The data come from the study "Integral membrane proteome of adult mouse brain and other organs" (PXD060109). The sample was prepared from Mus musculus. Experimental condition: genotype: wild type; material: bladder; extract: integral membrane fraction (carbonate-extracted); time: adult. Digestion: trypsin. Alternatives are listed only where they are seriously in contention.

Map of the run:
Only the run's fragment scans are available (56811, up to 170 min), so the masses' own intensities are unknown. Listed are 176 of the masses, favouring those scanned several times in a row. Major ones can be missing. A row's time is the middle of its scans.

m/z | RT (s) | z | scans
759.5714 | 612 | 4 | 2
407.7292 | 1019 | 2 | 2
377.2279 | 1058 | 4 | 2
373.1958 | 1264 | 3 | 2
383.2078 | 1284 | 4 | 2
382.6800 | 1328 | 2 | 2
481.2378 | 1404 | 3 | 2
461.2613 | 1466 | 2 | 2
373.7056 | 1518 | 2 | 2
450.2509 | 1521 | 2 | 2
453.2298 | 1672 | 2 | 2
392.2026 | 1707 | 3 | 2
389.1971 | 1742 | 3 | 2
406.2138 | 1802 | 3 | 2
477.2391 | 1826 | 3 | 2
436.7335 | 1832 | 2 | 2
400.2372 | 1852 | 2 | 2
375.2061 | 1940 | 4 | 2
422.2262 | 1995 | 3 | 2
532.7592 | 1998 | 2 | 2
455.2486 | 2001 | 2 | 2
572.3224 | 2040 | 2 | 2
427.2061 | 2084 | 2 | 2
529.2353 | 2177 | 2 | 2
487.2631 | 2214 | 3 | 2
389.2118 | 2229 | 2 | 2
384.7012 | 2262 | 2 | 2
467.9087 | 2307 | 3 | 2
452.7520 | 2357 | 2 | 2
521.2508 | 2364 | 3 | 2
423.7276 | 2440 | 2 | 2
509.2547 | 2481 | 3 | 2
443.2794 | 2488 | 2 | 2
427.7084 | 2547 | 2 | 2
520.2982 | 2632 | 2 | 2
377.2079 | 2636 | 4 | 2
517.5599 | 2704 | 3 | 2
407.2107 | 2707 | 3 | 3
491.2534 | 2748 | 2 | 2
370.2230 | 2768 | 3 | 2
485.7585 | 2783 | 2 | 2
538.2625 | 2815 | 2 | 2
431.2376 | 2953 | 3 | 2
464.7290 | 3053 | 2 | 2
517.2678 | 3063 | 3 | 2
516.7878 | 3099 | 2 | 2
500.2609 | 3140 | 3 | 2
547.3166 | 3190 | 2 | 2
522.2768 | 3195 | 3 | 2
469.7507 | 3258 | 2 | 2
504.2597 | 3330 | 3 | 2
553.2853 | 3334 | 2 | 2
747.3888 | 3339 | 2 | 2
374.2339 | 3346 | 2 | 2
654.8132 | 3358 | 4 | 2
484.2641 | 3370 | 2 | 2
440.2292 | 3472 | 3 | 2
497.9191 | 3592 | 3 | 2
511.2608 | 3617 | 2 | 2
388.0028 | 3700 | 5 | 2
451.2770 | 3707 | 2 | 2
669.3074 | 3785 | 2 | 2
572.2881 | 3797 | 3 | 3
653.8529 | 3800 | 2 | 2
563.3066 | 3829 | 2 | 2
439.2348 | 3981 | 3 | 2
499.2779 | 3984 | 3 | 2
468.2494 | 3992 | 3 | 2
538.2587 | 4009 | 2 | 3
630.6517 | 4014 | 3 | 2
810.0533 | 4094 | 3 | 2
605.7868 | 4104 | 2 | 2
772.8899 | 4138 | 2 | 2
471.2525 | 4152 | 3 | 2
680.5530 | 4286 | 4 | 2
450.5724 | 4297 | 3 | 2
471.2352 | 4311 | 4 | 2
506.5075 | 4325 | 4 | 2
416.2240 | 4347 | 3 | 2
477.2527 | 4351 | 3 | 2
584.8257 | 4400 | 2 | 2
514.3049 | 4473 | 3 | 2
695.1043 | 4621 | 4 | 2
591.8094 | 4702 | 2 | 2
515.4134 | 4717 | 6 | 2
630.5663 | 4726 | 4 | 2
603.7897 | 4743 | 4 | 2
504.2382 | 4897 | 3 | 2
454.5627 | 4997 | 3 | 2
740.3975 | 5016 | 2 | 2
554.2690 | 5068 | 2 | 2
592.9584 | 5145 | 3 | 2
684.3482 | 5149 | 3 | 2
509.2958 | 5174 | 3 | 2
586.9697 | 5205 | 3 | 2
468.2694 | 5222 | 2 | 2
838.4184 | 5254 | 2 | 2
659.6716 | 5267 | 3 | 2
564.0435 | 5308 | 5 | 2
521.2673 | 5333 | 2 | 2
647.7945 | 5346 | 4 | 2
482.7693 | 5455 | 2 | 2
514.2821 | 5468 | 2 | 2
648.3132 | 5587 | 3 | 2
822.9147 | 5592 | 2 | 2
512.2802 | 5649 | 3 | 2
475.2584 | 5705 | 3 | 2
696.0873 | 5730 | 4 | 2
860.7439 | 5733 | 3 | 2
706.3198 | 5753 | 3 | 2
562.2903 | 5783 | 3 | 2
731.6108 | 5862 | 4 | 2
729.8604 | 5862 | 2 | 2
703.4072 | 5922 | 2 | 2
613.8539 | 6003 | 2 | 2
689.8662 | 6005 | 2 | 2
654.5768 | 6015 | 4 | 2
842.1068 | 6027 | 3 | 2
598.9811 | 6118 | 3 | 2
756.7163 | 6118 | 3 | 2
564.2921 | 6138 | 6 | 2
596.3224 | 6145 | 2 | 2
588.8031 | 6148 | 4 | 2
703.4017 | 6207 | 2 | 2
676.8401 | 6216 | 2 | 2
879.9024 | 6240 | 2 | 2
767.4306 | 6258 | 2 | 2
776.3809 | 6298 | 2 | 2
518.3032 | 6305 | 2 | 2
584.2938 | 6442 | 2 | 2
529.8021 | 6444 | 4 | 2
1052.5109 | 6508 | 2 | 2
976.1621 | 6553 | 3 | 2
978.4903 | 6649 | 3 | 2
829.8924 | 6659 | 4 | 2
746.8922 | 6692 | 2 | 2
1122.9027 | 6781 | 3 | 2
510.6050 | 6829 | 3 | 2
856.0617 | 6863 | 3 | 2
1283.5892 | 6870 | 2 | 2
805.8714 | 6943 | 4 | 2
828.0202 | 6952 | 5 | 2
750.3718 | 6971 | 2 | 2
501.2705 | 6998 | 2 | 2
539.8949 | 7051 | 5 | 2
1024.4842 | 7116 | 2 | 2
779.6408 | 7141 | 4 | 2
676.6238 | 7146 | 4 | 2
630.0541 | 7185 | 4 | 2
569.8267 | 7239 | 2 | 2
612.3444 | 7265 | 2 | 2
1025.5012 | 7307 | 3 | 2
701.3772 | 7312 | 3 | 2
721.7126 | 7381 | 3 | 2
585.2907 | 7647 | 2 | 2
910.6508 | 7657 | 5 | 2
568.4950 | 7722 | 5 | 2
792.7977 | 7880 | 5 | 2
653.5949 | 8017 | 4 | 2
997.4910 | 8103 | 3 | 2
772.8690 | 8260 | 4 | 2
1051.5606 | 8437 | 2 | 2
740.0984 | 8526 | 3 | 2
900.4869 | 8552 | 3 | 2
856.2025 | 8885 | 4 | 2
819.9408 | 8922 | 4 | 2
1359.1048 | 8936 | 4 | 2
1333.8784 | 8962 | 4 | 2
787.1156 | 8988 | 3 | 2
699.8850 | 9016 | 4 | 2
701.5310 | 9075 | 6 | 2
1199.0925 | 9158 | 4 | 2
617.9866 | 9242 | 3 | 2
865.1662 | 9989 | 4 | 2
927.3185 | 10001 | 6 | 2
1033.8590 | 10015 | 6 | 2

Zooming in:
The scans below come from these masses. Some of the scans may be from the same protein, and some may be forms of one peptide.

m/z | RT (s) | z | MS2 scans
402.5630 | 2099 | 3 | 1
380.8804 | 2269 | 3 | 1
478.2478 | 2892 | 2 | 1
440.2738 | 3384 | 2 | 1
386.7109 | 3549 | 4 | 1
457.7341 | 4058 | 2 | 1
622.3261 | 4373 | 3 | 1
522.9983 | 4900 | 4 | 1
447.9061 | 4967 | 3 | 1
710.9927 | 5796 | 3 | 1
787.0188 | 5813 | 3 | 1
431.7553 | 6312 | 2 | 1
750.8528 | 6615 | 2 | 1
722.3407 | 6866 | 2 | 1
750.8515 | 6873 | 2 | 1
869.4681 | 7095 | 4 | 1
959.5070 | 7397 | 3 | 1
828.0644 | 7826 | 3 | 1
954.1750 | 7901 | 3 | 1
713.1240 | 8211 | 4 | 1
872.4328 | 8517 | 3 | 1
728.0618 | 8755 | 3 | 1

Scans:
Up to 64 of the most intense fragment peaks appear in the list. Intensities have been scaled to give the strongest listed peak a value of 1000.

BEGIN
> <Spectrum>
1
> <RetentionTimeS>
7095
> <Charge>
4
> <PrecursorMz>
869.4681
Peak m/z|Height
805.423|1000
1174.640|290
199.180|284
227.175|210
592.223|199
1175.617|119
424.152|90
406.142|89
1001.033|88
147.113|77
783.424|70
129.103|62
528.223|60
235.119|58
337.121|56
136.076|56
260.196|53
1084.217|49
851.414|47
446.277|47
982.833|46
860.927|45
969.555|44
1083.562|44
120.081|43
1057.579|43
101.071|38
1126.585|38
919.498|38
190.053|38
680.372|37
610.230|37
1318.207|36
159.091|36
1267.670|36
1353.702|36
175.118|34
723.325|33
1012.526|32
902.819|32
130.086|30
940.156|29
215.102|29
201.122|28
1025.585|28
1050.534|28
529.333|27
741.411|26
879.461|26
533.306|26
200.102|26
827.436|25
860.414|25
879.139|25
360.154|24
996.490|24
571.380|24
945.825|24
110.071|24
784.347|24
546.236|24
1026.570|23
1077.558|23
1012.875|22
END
Matched peaks:
y1 +K	147.113
y2 +I	260.196
y5 +PTA	529.333
y9	969.555
y14^2	741.411
y16^2 +GD	827.436
y18^2 +AI	919.498
y19^2 +Y	1001.033
y20^2 +I	1057.579
y22^2 +PH	1174.640
y22^3	783.424
y24^2 +SV	1267.670
y25^2 +T	1318.207
y25^3	879.139
y26^2 +A	1353.702
y26^3	902.819
y27^3 +E	945.825
y30^3 +DAQ	1050.534
y31^3 +V	1083.562
b2 +II	227.175
b23^2	1175.617
b28^3	982.833
y1-H2O	129.103
y1-NH3	130.086
a2	199.180
internal-AQ	200.102
internal-VD	215.102
internal-PH	235.119
imm Q	101.071
imm H	110.071
imm Y	136.076
Likeliest peptide: IIVDAQEATSVPHIYAIGDVAEGRPELTPTAIK, 0.99
Protein: Thioredoxin reductase 2, mitochondrial (Txnrd2, Q9JLT4)

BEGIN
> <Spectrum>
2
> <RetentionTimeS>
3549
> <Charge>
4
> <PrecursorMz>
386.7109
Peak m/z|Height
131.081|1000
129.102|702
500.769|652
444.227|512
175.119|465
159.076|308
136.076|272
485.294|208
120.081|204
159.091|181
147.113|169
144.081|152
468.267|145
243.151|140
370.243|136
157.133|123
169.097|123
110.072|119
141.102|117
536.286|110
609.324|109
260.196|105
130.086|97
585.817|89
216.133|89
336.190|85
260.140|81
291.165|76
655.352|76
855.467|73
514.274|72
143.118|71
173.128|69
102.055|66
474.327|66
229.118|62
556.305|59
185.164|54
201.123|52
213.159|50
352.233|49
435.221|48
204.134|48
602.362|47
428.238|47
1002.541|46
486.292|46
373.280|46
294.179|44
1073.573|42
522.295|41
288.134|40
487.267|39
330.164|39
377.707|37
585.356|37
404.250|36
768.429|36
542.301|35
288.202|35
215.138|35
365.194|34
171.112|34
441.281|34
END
Matched peaks:
y1 +K	147.113
y2 +G	204.134
y3 +S	291.165
y4 +L	404.250
y6 +NH	655.352
y7 +I	768.429
y8 +S	855.467
y8^2	428.238
y9 +F	1002.541
y10 +A	1073.573
y11^2 +P	585.817
b2 +SA	159.076
y1-H2O	129.102
y1-NH3	130.086
a2	131.081
internal-INH	365.194
imm H	110.072
imm F	120.081
Likeliest peptide: SASKPAFSINHLSGK, 0.99
Protein: SUN domain-containing protein 1 (Sun1, Q9D666)

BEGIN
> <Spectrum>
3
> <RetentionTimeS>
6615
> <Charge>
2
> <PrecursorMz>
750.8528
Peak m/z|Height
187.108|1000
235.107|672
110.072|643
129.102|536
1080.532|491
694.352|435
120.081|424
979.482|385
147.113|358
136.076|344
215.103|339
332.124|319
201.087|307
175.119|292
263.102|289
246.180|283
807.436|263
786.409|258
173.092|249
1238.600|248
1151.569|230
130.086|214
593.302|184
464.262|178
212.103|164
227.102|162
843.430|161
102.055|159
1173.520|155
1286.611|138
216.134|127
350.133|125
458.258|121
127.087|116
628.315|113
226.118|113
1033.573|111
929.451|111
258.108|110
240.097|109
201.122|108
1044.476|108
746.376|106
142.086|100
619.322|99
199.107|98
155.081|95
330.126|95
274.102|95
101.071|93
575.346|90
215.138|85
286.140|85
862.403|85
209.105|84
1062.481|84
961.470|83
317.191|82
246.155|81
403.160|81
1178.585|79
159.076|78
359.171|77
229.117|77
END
Matched peaks:
y1 +R	175.119
y2 +A	246.155
y3 +A	317.191
y4 +F	464.262
y5 +E	593.302
y6 +T	694.352
y7 +L	807.436
y8 +D[+57.0215]	979.482
y9 +T	1080.532
y10 +A	1151.569
y11 +S	1238.600
b2 +DF	263.102
b3 +S	350.133
y8-H2O	961.470
b3-H2O	332.124
b4-H2O	403.160
a2	235.107
imm E	102.055
imm F	120.081
Likeliest peptide: DFSATD[+57.0215]LTEFAAR, 0.90
Protein: 3-ketoacyl-CoA thiolase, mitochondrial (Acaa2, Q8BWT1)

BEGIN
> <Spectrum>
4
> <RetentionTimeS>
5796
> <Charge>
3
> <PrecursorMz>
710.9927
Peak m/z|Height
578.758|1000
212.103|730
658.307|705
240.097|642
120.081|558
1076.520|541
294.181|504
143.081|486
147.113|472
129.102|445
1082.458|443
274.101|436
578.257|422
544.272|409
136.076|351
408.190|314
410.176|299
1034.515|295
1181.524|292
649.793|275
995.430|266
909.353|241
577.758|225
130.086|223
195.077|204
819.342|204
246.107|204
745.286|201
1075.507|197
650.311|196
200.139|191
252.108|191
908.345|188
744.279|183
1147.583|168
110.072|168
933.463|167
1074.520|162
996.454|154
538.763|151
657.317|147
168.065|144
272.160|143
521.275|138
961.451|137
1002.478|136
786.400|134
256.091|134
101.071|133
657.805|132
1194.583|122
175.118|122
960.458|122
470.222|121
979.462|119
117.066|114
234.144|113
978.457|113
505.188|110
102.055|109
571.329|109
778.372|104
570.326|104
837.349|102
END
Matched peaks:
y1 +K	147.113
y2 +S	234.144
y3 +C[+71.0371]	408.190
y4 +I	521.275
y5 +E	650.311
y6 +Q	778.372
y8 +GC[+57.0215]	995.430
y9 +S	1082.458
y10 +V	1181.524
b8	837.349
y1-H2O	129.102
y1-NH3	130.086
b8-H2O	819.342
imm Q	101.071
imm E	102.055
imm F	120.081
Likeliest peptide: LC[+57.0215]GSGFQSIVSGC[+57.0215]QEIC[+71.0371]SK, 0.90
Protein: 3-ketoacyl-CoA thiolase, mitochondrial (Acaa2, Q8BWT1)

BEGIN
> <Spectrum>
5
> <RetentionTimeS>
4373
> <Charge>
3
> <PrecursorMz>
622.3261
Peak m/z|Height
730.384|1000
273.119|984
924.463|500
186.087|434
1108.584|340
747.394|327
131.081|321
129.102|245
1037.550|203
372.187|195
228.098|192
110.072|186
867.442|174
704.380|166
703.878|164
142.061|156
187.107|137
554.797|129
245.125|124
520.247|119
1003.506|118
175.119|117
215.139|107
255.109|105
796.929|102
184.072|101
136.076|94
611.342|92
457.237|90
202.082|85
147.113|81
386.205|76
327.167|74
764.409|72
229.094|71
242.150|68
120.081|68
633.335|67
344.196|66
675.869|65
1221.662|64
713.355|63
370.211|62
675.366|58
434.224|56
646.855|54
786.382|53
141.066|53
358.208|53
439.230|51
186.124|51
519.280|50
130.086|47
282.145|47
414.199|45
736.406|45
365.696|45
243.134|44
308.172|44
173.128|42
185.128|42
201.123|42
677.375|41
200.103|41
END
Matched peaks:
y1 +R	175.119
y6	520.247
y7 +L	633.335
y8 +P	730.384
y8^2	365.696
y9 +H	867.442
y9^2	434.224
y10 +G	924.463
y11 +L	1037.550
y11^2	519.280
y12 +A	1108.584
y12^2	554.797
y13 +I	1221.662
y13^2	611.342
y14^2 +A	646.855
y15^2 +G	675.366
y16^2 +G	703.878
y17^2 +S	747.394
y18^2 +V	796.929
b2 +[+57.0215]-TN	273.119
b3 +V	372.187
y8-NH3	713.355
b2-H2O	255.109
a1	131.081
a2	245.125
a3	344.196
internal-SGG-H2O	184.072
internal-AI	185.128
internal-GGA	186.087
internal-VS	187.107
internal-SGG	202.082
internal-GAI	242.150
internal-LGH	308.172
imm H	110.072
y15^2 isotope	675.869
y16^2 isotope	704.380
Likeliest peptide: [+57.0215]-TNVSGGAIALGHPLGGSGSR, 0.70 / anything else, 0.30
Protein: 3-ketoacyl-CoA thiolase, mitochondrial (Acaa2, Q8BWT1), if the peptide is right

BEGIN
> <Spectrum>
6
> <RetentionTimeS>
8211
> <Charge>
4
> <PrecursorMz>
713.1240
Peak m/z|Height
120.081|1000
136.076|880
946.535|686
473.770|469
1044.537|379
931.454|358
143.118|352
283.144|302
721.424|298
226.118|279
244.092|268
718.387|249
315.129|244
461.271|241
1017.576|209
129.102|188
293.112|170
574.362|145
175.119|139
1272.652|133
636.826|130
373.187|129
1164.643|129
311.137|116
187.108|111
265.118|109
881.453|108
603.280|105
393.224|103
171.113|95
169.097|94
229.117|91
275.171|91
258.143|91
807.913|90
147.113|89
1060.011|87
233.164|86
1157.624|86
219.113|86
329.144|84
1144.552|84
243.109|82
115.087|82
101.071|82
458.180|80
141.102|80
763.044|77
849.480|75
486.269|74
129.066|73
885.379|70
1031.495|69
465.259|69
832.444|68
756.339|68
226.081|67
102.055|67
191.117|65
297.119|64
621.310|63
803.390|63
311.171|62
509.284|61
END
Matched peaks:
y1 +K	147.113
y2 +Q	275.171
y4 +SV	461.271
y5 +L	574.362
y6 +F	721.424
y7 +Q	849.480
y8 +P	946.535
y8^2	473.770
y9 +A	1017.576
y9^2	509.284
y10 +F	1164.643
b2 +AG	129.066
b9	931.454
b10 +L	1044.537
b11 +I	1157.624
b12 +D	1272.652
b12^2	636.826
b15^2 +VNE	807.913
y1-H2O	129.102
y2-NH3	258.143
y8-NH3^2	465.259
b4-H2O	311.171
a2	101.071
internal-AP-CO	141.102
internal-GL-CO	143.118
internal-AP	169.097
internal-GL	171.113
internal-SV	187.108
internal-AF-CO	191.117
internal-AF	219.113
internal-NE-H2O	226.081
internal-PQ	226.118
internal-DL	229.117
internal-NE	244.092
internal-NEA-H2O	297.119
internal-NEA	315.129
internal-DVN	329.144
internal-PQF	373.187
internal-PQFL	486.269
imm E	102.055
imm F	120.081
Likeliest peptide: AGLSLKDMDLIDVNEAFAPQFLSVQK, 0.99
Protein: 3-ketoacyl-CoA thiolase, mitochondrial (Acaa2, Q8BWT1)

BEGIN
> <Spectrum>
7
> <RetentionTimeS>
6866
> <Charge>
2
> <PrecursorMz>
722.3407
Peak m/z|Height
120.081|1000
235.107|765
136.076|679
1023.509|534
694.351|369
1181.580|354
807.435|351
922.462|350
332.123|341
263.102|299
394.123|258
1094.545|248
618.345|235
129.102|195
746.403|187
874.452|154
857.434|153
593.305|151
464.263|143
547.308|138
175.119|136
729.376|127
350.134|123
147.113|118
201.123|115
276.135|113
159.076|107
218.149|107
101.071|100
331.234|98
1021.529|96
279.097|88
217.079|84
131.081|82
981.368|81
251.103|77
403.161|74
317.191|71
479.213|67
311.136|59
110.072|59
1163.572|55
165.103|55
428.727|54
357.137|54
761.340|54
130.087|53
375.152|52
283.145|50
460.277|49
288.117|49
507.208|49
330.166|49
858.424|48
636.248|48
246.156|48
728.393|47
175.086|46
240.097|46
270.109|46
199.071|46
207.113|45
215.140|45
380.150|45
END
Against scan 3, this peptide measures about 57.02 Da lighter. Shared peaks include that scan's b3, y1, y2, y3, y4, y5, y6 and y7. Moved by the same mass: scan 3's y8 to 922.462, y9 to 1023.509, y10 to 1094.545, y11 to 1181.580.
Matched peaks:
y1 +R	175.119
y2 +A	246.156
y3 +A	317.191
y4 +F	464.263
y5 +E	593.305
y6 +T	694.351
y7 +L	807.435
y8 +D	922.462
y9 +T	1023.509
y10 +A	1094.545
y11 +S	1181.580
b2 +DF	263.102
b3 +S	350.134
y11-H2O	1163.572
b3-H2O	332.123
b4-H2O	403.161
a2	235.107
internal-SA-CO	131.081
internal-SA	159.076
internal-LT	215.140
internal-ATD-H2O	270.109
internal-ATD	288.117
internal-TDL	330.166
internal-SATD	375.152
imm F	120.081
Likeliest peptide: DFSATDLTEFAAR, 0.99
Protein: 3-ketoacyl-CoA thiolase, mitochondrial (Acaa2, Q8BWT1)

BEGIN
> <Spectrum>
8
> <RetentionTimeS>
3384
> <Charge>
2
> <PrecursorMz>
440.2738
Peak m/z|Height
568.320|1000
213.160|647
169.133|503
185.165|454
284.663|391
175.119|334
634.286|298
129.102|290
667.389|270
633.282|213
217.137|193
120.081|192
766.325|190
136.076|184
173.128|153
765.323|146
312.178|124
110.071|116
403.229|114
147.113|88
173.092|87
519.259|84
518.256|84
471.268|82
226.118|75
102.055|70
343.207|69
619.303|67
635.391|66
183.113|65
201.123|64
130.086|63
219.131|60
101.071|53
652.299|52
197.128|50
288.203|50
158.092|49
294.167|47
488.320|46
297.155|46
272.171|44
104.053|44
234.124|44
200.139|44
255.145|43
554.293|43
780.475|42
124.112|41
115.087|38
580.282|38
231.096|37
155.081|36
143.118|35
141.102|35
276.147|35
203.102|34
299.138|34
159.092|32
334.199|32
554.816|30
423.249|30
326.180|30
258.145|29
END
Matched peaks:
y1 +R	175.119
y2 +P	272.171
y3 +A	343.207
y4 +Q	471.268
y5 +P	568.320
y5^2	284.663
y6 +V	667.389
y6^2	334.199
y7 +L	780.475
b2 +VL	213.160
y1-NH3	158.092
y2-NH3	255.145
y3-NH3	326.180
y5-NH3^2	276.147
a2	185.165
internal-VP-CO	169.133
internal-VP	197.128
internal-PQ	226.118
internal-PQA	297.155
imm Q	101.071
Likeliest peptide: VLVPQAPR, 0.99
Protein: Alpha-1,6-mannosyl-glycoprotein 2-beta-N-acetylglucosaminyltransferase (Mgat2, Q921V5)

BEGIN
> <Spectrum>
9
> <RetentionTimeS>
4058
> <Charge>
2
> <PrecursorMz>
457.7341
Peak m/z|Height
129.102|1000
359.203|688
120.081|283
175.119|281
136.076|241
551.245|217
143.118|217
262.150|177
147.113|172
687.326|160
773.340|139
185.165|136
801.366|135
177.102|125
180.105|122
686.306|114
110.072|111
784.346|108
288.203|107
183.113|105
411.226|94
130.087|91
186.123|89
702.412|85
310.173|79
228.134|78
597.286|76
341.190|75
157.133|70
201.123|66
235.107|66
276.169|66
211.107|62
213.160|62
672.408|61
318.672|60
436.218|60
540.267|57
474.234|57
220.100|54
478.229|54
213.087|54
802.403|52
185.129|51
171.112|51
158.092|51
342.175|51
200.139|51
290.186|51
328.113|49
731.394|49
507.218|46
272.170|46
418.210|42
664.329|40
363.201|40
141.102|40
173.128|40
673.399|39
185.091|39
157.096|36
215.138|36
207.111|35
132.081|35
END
Matched peaks:
y1 +K	147.113
y2 +Y	310.173
y3 +T	411.226
y4 +E	540.267
y5 +F	687.326
y6 +N	801.366
b2 +LN	228.134
y1-H2O	129.102
y1-NH3	130.087
y6-NH3	784.346
b2-NH3	211.107
a2	200.139
imm F	120.081
imm Y	136.076
Likeliest peptide: LNFETYK, 0.99
Protein: SUN domain-containing protein 1 (Sun1, Q9D666)
Probable second peptide in the scan: SGKYDLDFKSPDDPSR (4+, m/z 457.47): y1 175.119, y2 262.150, y3 359.203, b4 436.218, b5 551.245, b6 664.329, y6 686.306, y7 773.340

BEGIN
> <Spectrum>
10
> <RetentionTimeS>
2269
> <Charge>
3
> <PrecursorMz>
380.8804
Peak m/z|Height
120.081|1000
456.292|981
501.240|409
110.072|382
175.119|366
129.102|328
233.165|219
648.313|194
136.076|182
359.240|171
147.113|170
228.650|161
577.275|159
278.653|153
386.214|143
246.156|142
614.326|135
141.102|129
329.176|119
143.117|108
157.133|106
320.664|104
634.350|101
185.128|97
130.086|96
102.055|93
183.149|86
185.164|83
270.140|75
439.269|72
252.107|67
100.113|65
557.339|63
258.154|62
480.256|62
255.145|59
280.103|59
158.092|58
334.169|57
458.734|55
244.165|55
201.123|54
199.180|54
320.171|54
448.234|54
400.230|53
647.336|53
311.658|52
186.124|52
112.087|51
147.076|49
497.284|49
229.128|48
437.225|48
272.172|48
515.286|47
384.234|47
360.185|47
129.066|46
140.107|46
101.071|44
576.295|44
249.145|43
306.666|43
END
Matched peaks:
y1 +R	175.119
y2 +A	246.156
y3 +L	359.240
y4 +P	456.292
y4^2	228.650
y5 +T	557.339
b3 +KH[+57.0215]N	437.225
y1-NH3	158.092
y2-NH3	229.128
y4-NH3	439.269
b5-H2O^2	334.169
internal-LA-CO	157.133
internal-LA	185.128
imm H	110.072
imm R-NH3	112.087
imm F	120.081
Likeliest peptide: KH[+57.0215]NFTPLAR, 0.60 / K[+57.0215]HNFTPLAR, 0.10 / [+57.0215]-KHNFTPLAR, 0.05 / anything else, 0.25
Localization is not certain.
Protein: 3-ketoacyl-CoA thiolase, mitochondrial (Acaa2, Q8BWT1), if the peptide is right

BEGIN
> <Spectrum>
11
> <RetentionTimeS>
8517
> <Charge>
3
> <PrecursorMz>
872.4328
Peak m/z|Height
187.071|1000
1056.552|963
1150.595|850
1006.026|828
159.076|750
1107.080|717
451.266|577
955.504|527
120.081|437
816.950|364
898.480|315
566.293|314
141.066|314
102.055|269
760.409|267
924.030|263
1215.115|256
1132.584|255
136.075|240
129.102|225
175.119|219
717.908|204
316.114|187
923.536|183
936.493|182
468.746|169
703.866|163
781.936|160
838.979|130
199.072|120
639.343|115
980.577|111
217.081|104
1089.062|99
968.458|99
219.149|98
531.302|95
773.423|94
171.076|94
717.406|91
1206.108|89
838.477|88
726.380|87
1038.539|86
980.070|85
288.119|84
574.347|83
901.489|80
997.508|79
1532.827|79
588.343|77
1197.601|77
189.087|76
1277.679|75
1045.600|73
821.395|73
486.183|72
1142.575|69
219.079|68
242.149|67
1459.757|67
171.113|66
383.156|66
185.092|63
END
Matched peaks:
y1 +R	175.119
y3 +IY	451.266
y4 +D	566.293
y7 +RVD	936.493
y7^2	468.746
y10 +LID	1277.679
y10^2	639.343
y11^2 +E	703.866
y12^2 +I	760.409
y13^2 +L	816.950
y14^2 +Y	898.480
y15^2 +N	955.504
y16^2 +T	1006.026
y17^2 +T	1056.552
y18^2 +T	1107.080
y19^2 +S	1150.595
y20^2 +E	1215.115
b2 +GE	187.071
b3 +E	316.114
y16-NH3^2	997.508
y20-H2O^2	1206.108
b5-H2O	486.183
a2	159.076
a3	288.119
internal-ST-H2O	171.076
internal-ST	189.087
internal-ES-H2O	199.072
internal-ES	217.081
imm E	102.055
imm Y	136.075
Likeliest peptide: GEESTTTNYLIELIDRVDDIYR, 0.99
Protein: Disintegrin and metalloproteinase domain-containing protein 17 (Adam17, Q9Z0F8)

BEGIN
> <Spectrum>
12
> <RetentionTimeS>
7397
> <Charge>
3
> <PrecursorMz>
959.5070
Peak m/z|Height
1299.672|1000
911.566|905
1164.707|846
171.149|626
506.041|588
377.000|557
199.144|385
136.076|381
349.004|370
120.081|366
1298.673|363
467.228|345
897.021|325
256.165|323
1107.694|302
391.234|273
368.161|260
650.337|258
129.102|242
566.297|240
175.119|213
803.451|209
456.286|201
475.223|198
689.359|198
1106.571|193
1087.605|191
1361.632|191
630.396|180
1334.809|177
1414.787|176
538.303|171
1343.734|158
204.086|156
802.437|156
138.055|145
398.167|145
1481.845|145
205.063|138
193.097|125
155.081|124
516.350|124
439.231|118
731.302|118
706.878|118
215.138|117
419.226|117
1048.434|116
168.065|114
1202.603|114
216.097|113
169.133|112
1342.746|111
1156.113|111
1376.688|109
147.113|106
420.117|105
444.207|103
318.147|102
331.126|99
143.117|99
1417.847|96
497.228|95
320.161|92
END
Matched peaks:
y1 +K	147.113
y5	516.350
y6 +N	630.396
y9 +PAI	911.566
y9^2	456.286
y11 +PV	1107.694
y12 +G	1164.707
y14 +GI	1334.809
y15 +M[+15.9949]	1481.845
y18^2 +PTI	897.021
y22^2	1106.571
y23^2 +V	1156.113
b2 +VV	199.144
b3 +G	256.165
b4 +Y	419.226
b5 +F	566.297
y1-H2O	129.102
y15-CH4SO	1417.847
a2	171.149
a4	391.234
a5	538.303
internal-GP	155.081
internal-M[+15.9949]G	205.063
internal-TI	215.138
internal-IM[+15.9949]G	318.147
internal-VGY	320.161
internal-GYF	368.161
internal-SGC[+57.0215]D	420.117
internal-VGYF	467.228
imm F	120.081
imm Y	136.076
Likeliest peptide: VVGYFVSGC[+57.0215]DPTIM[+15.9949]GIGPVPAINGALKK, 0.99
Protein: 3-ketoacyl-CoA thiolase, mitochondrial (Acaa2, Q8BWT1)

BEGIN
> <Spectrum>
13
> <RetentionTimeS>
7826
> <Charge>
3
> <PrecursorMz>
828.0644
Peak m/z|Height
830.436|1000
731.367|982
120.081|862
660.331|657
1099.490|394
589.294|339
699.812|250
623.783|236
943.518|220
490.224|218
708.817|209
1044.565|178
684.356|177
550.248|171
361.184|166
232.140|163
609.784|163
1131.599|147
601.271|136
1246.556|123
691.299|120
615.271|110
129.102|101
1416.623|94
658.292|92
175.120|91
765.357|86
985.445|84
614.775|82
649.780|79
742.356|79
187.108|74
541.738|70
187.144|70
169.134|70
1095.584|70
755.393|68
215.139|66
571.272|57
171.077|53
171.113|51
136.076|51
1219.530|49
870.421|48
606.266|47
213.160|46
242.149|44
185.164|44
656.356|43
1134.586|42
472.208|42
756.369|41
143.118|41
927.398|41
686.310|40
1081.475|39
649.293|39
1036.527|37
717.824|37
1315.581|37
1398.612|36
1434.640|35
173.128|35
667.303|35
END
Matched peaks: no assignments
Likeliest peptide: none found

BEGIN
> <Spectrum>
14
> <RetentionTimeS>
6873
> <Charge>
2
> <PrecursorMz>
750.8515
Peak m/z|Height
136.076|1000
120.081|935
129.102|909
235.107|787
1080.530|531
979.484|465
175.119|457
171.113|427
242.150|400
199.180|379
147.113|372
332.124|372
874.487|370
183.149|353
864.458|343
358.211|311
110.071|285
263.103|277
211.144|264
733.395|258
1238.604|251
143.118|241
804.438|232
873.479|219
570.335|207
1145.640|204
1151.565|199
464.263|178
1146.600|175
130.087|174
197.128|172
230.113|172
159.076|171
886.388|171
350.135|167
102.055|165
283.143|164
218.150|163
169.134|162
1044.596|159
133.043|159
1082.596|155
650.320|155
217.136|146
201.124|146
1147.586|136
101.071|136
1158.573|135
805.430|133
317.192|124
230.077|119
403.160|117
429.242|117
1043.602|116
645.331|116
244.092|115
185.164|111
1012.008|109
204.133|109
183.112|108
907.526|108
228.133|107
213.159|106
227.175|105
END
Same precursor as scan 3, but 4 min later. A modification may sit on another residue here, which would move the fragments between the two sites. Recurring here: scan 3's b3, y1, y3, y4, y8, y9, y10 and y11.
Matched peaks:
y1 +R	175.119
y3 +AA	317.192
y4 +F	464.263
y5 +E[+57.0215]	650.320
y7 +LT	864.458
y8 +D	979.484
y9 +T	1080.530
y10 +A	1151.565
y11 +S	1238.604
b2 +DF	263.103
b3 +S	350.135
b3-H2O	332.124
b4-H2O	403.160
a2	235.107
imm F	120.081
Likeliest peptide: DFSATDLTE[+57.0215]FAAR, 0.90
Protein: 3-ketoacyl-CoA thiolase, mitochondrial (Acaa2, Q8BWT1)

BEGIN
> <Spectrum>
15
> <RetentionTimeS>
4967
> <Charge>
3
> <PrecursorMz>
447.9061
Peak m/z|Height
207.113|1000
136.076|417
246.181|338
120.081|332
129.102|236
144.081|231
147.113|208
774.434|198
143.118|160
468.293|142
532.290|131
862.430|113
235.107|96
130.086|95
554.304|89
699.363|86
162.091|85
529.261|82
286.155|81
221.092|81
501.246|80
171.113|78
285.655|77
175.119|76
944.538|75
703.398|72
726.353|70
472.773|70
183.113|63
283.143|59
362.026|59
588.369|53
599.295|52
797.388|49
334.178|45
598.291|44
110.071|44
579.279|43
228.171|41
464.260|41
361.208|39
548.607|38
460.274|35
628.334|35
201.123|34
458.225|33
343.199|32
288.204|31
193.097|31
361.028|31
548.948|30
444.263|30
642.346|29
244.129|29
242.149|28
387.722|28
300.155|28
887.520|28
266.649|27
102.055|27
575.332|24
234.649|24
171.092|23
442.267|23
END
Matched peaks:
y1 +K	147.113
y2 +V	246.181
y3 +D	361.208
y4 +V	460.274
y5 +K	588.369
y6 +D	703.398
y7 +A	774.434
y7^2	387.722
y8 +I	887.520
y8^2	444.263
y9 +G	944.538
y9^2	472.773
y10^2 +Y	554.304
b2 +SF	235.107
y1-H2O	129.102
y1-NH3	130.086
y2-H2O	228.171
y3-H2O	343.199
y4-H2O	442.267
y9-NH3^2	464.260
a2	207.113
internal-GI-CO	143.118
internal-GI	171.113
internal-YG-CO	193.097
internal-YG	221.092
internal-GIA	242.149
internal-DK	244.129
internal-IAD	300.155
internal-YGI	334.178
internal-DKVD	458.225
imm F	120.081
imm Y	136.076
Likeliest peptide: SFYGIADKVDVK, 0.99
Protein: Alpha-1,6-mannosyl-glycoprotein 2-beta-N-acetylglucosaminyltransferase (Mgat2, Q921V5)

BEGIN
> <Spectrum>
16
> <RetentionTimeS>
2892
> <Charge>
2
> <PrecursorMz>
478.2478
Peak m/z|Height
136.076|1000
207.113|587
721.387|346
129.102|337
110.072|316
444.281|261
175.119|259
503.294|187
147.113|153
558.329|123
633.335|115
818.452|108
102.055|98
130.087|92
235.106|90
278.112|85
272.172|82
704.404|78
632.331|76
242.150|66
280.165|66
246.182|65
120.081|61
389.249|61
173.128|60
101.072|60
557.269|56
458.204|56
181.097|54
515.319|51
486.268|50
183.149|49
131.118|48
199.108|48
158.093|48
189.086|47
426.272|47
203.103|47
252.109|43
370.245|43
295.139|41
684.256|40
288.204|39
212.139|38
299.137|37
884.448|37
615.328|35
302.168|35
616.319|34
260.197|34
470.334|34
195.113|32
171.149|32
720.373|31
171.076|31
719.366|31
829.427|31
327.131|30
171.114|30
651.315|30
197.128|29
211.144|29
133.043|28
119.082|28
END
Matched peaks:
y1 +K	147.113
y2 +V	246.182
y4 +PT	444.281
y5 +N	558.329
y6 +Y	721.387
y7 +Y	884.448
b2 +AY	235.106
y1-H2O	129.102
y1-NH3	130.087
y4-H2O	426.272
a2	207.113
internal-PT-CO	171.114
internal-PT-H2O	181.097
internal-PT	199.108
internal-YN	278.112
internal-YY-CO	299.137
internal-YY	327.131
imm Y	136.076
Likeliest peptide: AYYNPTVK, 0.99
Protein: Disintegrin and metalloproteinase domain-containing protein 17 (Adam17, Q9Z0F8)
Probable second peptide in the scan: KIQINNSENTLR (3+, m/z 477.26): y1 175.119, y2 288.204, b3 370.245, y3 389.249, y4 503.294, y5 632.331, y6 719.366

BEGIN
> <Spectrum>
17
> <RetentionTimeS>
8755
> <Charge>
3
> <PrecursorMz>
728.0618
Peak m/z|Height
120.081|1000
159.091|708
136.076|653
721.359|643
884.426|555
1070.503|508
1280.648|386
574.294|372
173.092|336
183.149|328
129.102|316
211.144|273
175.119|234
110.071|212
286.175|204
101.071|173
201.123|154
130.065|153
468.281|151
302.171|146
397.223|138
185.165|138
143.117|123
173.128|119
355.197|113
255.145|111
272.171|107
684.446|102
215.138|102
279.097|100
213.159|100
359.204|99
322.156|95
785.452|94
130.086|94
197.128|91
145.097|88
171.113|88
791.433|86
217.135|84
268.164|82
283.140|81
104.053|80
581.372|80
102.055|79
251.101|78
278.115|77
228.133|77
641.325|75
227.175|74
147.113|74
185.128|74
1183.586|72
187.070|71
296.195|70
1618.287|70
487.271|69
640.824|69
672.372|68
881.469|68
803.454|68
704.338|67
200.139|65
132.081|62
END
Matched peaks:
y1 +R	175.119
y2 +P	272.171
y3 +S	359.204
y5 +SQ	574.294
y6 +F	721.359
y7 +Y	884.426
y8 +W	1070.503
y9 +L	1183.586
y10 +P	1280.648
y10^2	640.824
b2 +TA	173.092
b3 +L	286.175
y2-NH3	255.145
y6-NH3	704.338
b3-H2O	268.164
b5-H2O	468.281
b6-H2O	581.372
b8-H2O	785.452
a2	145.097
internal-LS-CO	173.128
internal-PL-CO	183.149
internal-AL	185.128
internal-VP	197.128
internal-LS	201.123
internal-PL	211.144
internal-LL	227.175
internal-PLW	397.223
imm Q	101.071
imm F	120.081
imm Y	136.076
imm W	159.091
y10^2 isotope	641.325
Likeliest peptide: TALLSLFGVPLWYFSQSPR, 0.99
Protein: SUN domain-containing protein 1 (Sun1, Q9D666)

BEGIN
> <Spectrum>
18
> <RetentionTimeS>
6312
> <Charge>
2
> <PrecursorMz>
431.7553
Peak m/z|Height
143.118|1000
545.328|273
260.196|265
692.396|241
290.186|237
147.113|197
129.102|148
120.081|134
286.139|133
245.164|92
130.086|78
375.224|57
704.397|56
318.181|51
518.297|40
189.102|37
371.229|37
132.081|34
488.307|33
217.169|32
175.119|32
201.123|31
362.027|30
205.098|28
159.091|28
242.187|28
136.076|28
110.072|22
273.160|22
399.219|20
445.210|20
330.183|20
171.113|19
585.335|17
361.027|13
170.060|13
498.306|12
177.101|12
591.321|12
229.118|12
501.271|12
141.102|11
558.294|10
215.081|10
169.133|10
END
Matched peaks:
y1 +K	147.113
y2 +L	260.196
y3 +D	375.224
y4 +L	488.307
y5 +G	545.328
y6 +F	692.396
b1 +[+42.0106]-K	171.113
b2 +F	318.181
y1-H2O	129.102
y1-NH3	130.086
y2-H2O	242.187
a1	143.118
a2	290.186
internal-FG-CO	177.101
internal-LD-CO	201.123
internal-FG	205.098
internal-LD	229.118
internal-GLD	286.139
imm F	120.081
Likeliest peptide: [+42.0106]-KFGLDLK, 0.95
Protein: 3-ketoacyl-CoA thiolase, mitochondrial (Acaa2, Q8BWT1)

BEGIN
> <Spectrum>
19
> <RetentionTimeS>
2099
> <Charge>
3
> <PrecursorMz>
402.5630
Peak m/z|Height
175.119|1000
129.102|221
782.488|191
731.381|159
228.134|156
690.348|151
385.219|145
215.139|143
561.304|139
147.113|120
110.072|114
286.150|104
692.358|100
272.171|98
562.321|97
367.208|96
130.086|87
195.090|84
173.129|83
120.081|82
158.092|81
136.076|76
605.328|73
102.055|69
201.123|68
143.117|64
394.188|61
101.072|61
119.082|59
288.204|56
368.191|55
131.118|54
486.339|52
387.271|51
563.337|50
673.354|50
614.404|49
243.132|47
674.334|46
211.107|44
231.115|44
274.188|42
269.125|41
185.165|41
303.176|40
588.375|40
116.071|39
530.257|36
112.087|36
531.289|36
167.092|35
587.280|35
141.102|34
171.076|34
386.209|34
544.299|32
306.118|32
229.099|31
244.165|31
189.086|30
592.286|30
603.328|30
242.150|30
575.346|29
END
Matched peaks:
y1 +R	175.119
y2 +V	274.188
y3 +I	387.271
y4 +V	486.339
y5 +Q	614.404
y7 +PA	782.488
b6	592.286
y1-NH3	158.092
y10-NH3^2	544.299
b3-H2O	269.125
imm Q	101.072
imm H	110.072
imm R-NH3	112.087
Likeliest peptide: TQGHPAQVIVR, 0.99
Protein: Scavenger receptor cysteine-rich domain-containing protein DMBT1 (Cdcp3, A0A1L1SUH6)

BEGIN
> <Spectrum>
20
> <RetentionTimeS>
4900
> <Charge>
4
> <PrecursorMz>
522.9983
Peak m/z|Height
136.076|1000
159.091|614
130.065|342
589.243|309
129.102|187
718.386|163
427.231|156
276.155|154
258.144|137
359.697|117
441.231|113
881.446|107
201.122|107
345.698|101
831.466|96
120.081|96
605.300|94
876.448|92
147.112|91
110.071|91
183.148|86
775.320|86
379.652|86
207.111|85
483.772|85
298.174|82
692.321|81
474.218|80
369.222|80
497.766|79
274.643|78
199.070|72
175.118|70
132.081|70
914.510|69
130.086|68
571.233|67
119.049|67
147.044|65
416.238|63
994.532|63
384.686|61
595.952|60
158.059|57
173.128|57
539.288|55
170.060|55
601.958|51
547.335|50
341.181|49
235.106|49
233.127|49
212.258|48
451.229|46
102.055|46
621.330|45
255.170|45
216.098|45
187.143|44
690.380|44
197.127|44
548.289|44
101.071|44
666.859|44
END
Matched peaks: no assignments
Likeliest peptide: unassigned

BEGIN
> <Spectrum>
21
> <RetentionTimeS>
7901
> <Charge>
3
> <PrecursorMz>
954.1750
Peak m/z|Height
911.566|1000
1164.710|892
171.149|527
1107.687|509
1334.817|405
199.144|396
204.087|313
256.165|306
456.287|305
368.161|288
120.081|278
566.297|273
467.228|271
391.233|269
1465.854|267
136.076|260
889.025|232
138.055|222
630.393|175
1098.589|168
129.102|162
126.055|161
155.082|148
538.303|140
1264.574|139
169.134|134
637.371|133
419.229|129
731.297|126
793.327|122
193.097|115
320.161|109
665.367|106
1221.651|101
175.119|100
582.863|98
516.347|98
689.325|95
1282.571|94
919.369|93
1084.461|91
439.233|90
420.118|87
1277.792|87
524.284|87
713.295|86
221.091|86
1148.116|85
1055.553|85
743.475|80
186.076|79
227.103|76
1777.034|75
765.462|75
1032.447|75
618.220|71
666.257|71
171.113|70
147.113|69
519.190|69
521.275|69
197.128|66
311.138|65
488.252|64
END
Against scan 12, the neutral mass is about 16.00 Da lighter. Shared peaks include that scan's y1, y5, y6, y9, y9^2, y11, y12 and y14. Shifted by that mass, divided by the ion's charge: scan 12's y15 to 1465.854, y18^2 to 889.025, y22^2 to 1098.589, y23^2 to 1148.116.
Matched peaks:
y1 +K	147.113
y5	516.347
y6 +N	630.393
y7 +I	743.475
y9 +PA	911.566
y9^2	456.287
y11 +PV	1107.687
y12 +G	1164.710
y12^2	582.863
y13 +I	1277.792
y14 +G	1334.817
y15 +M	1465.854
y18 +PTI	1777.034
y18^2	889.025
y22^2	1098.589
y23^2 +V	1148.116
y24^2 +F	1221.651
b2 +VV	199.144
b3 +G	256.165
b4 +Y	419.229
b5 +F	566.297
b6 +V	665.367
b12	1282.571
y1-H2O	129.102
b12-H2O	1264.574
a2	171.149
a4	391.233
a5	538.303
a6	637.371
internal-GP	155.082
internal-PV-CO	169.134
internal-GI	171.113
internal-GY-CO	193.097
internal-PV	197.128
internal-GY	221.091
internal-YF	311.138
internal-VGY	320.161
internal-GYF	368.161
internal-SGC[+57.0215]D	420.118
internal-VGYF	467.228
internal-PAINGA	524.284
imm F	120.081
imm Y	136.076
Likeliest peptide: VVGYFVSGC[+57.0215]DPTIMGIGPVPAINGALKK, 0.99
Protein: 3-ketoacyl-CoA thiolase, mitochondrial (Acaa2, Q8BWT1)

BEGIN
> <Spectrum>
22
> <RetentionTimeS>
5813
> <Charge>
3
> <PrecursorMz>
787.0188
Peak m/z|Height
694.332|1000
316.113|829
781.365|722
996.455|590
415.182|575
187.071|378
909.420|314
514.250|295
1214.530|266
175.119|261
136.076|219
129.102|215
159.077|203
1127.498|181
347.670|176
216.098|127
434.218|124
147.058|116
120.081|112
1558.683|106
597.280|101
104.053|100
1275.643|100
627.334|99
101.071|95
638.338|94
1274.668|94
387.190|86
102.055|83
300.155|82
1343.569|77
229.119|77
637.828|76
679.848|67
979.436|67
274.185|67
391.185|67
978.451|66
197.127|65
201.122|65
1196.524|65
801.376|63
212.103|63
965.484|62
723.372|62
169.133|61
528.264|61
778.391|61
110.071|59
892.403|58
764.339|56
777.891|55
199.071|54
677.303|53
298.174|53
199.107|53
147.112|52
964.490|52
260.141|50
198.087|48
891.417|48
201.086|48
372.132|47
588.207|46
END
Matched peaks: no assignments
Likeliest peptide: no peptide assigned

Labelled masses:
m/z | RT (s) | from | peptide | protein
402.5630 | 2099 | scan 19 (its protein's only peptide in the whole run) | TQGHPAQVIVR | Cdcp3 (rests on one peptide)
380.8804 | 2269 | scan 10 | KH[+57.0215]NFTPLAR (uncertain) | Acaa2, if the peptide is right
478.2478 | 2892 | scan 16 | AYYNPTVK | Adam17
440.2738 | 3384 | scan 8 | VLVPQAPR | Mgat2
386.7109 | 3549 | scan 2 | SASKPAFSINHLSGK | Sun1
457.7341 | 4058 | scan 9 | LNFETYK | Sun1
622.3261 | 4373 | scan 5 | [+57.0215]-TNVSGGAIALGHPLGGSGSR (uncertain) | Acaa2, if the peptide is right
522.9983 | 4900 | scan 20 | unknown | -
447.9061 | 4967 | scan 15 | SFYGIADKVDVK | Mgat2
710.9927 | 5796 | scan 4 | LC[+57.0215]GSGFQSIVSGC[+57.0215]QEIC[+71.0371]SK | Acaa2
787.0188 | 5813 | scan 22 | unknown | -
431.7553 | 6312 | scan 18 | [+42.0106]-KFGLDLK | Acaa2
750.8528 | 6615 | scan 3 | DFSATD[+57.0215]LTEFAAR | Acaa2
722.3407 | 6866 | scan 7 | DFSATDLTEFAAR | Acaa2
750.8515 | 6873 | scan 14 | DFSATDLTE[+57.0215]FAAR | Acaa2
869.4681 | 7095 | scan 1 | IIVDAQEATSVPHIYAIGDVAEGRPELTPTAIK | Txnrd2
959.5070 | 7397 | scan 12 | VVGYFVSGC[+57.0215]DPTIM[+15.9949]GIGPVPAINGALKK | Acaa2
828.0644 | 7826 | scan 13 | unknown | -
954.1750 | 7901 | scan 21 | VVGYFVSGC[+57.0215]DPTIMGIGPVPAINGALKK | Acaa2
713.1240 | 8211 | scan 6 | AGLSLKDMDLIDVNEAFAPQFLSVQK | Acaa2
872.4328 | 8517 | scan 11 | GEESTTTNYLIELIDRVDDIYR | Adam17
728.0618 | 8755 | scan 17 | TALLSLFGVPLWYFSQSPR | Sun1

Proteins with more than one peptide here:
- Scans 2, 9 and 17: 3 peptides of SUN domain-containing protein 1 (Sun1, Q9D666). These scans cover residues 97-111, 256-262 and 767-785 of its 913 residues.
- Scans 3, 4, 6, 7, 12, 14, 18 and 21: 5 peptides of 3-ketoacyl-CoA thiolase, mitochondrial (Acaa2, Q8BWT1). These scans cover residues 26-38, 91-109, 137-143 and 279-332 of its 397 residues. Scans 5 and 10 may belong here too.
- Scans 8 and 15: 2 peptides of Alpha-1,6-mannosyl-glycoprotein 2-beta-N-acetylglucosaminyltransferase (Mgat2, Q921V5). These scans cover residues 294-305 and 359-366 of its 442 residues.
- Scans 11 and 16: 2 peptides of Disintegrin and metalloproteinase domain-containing protein 17 (Adam17, Q9Z0F8). These scans cover residues 242-263 and 368-375 of its 827 residues.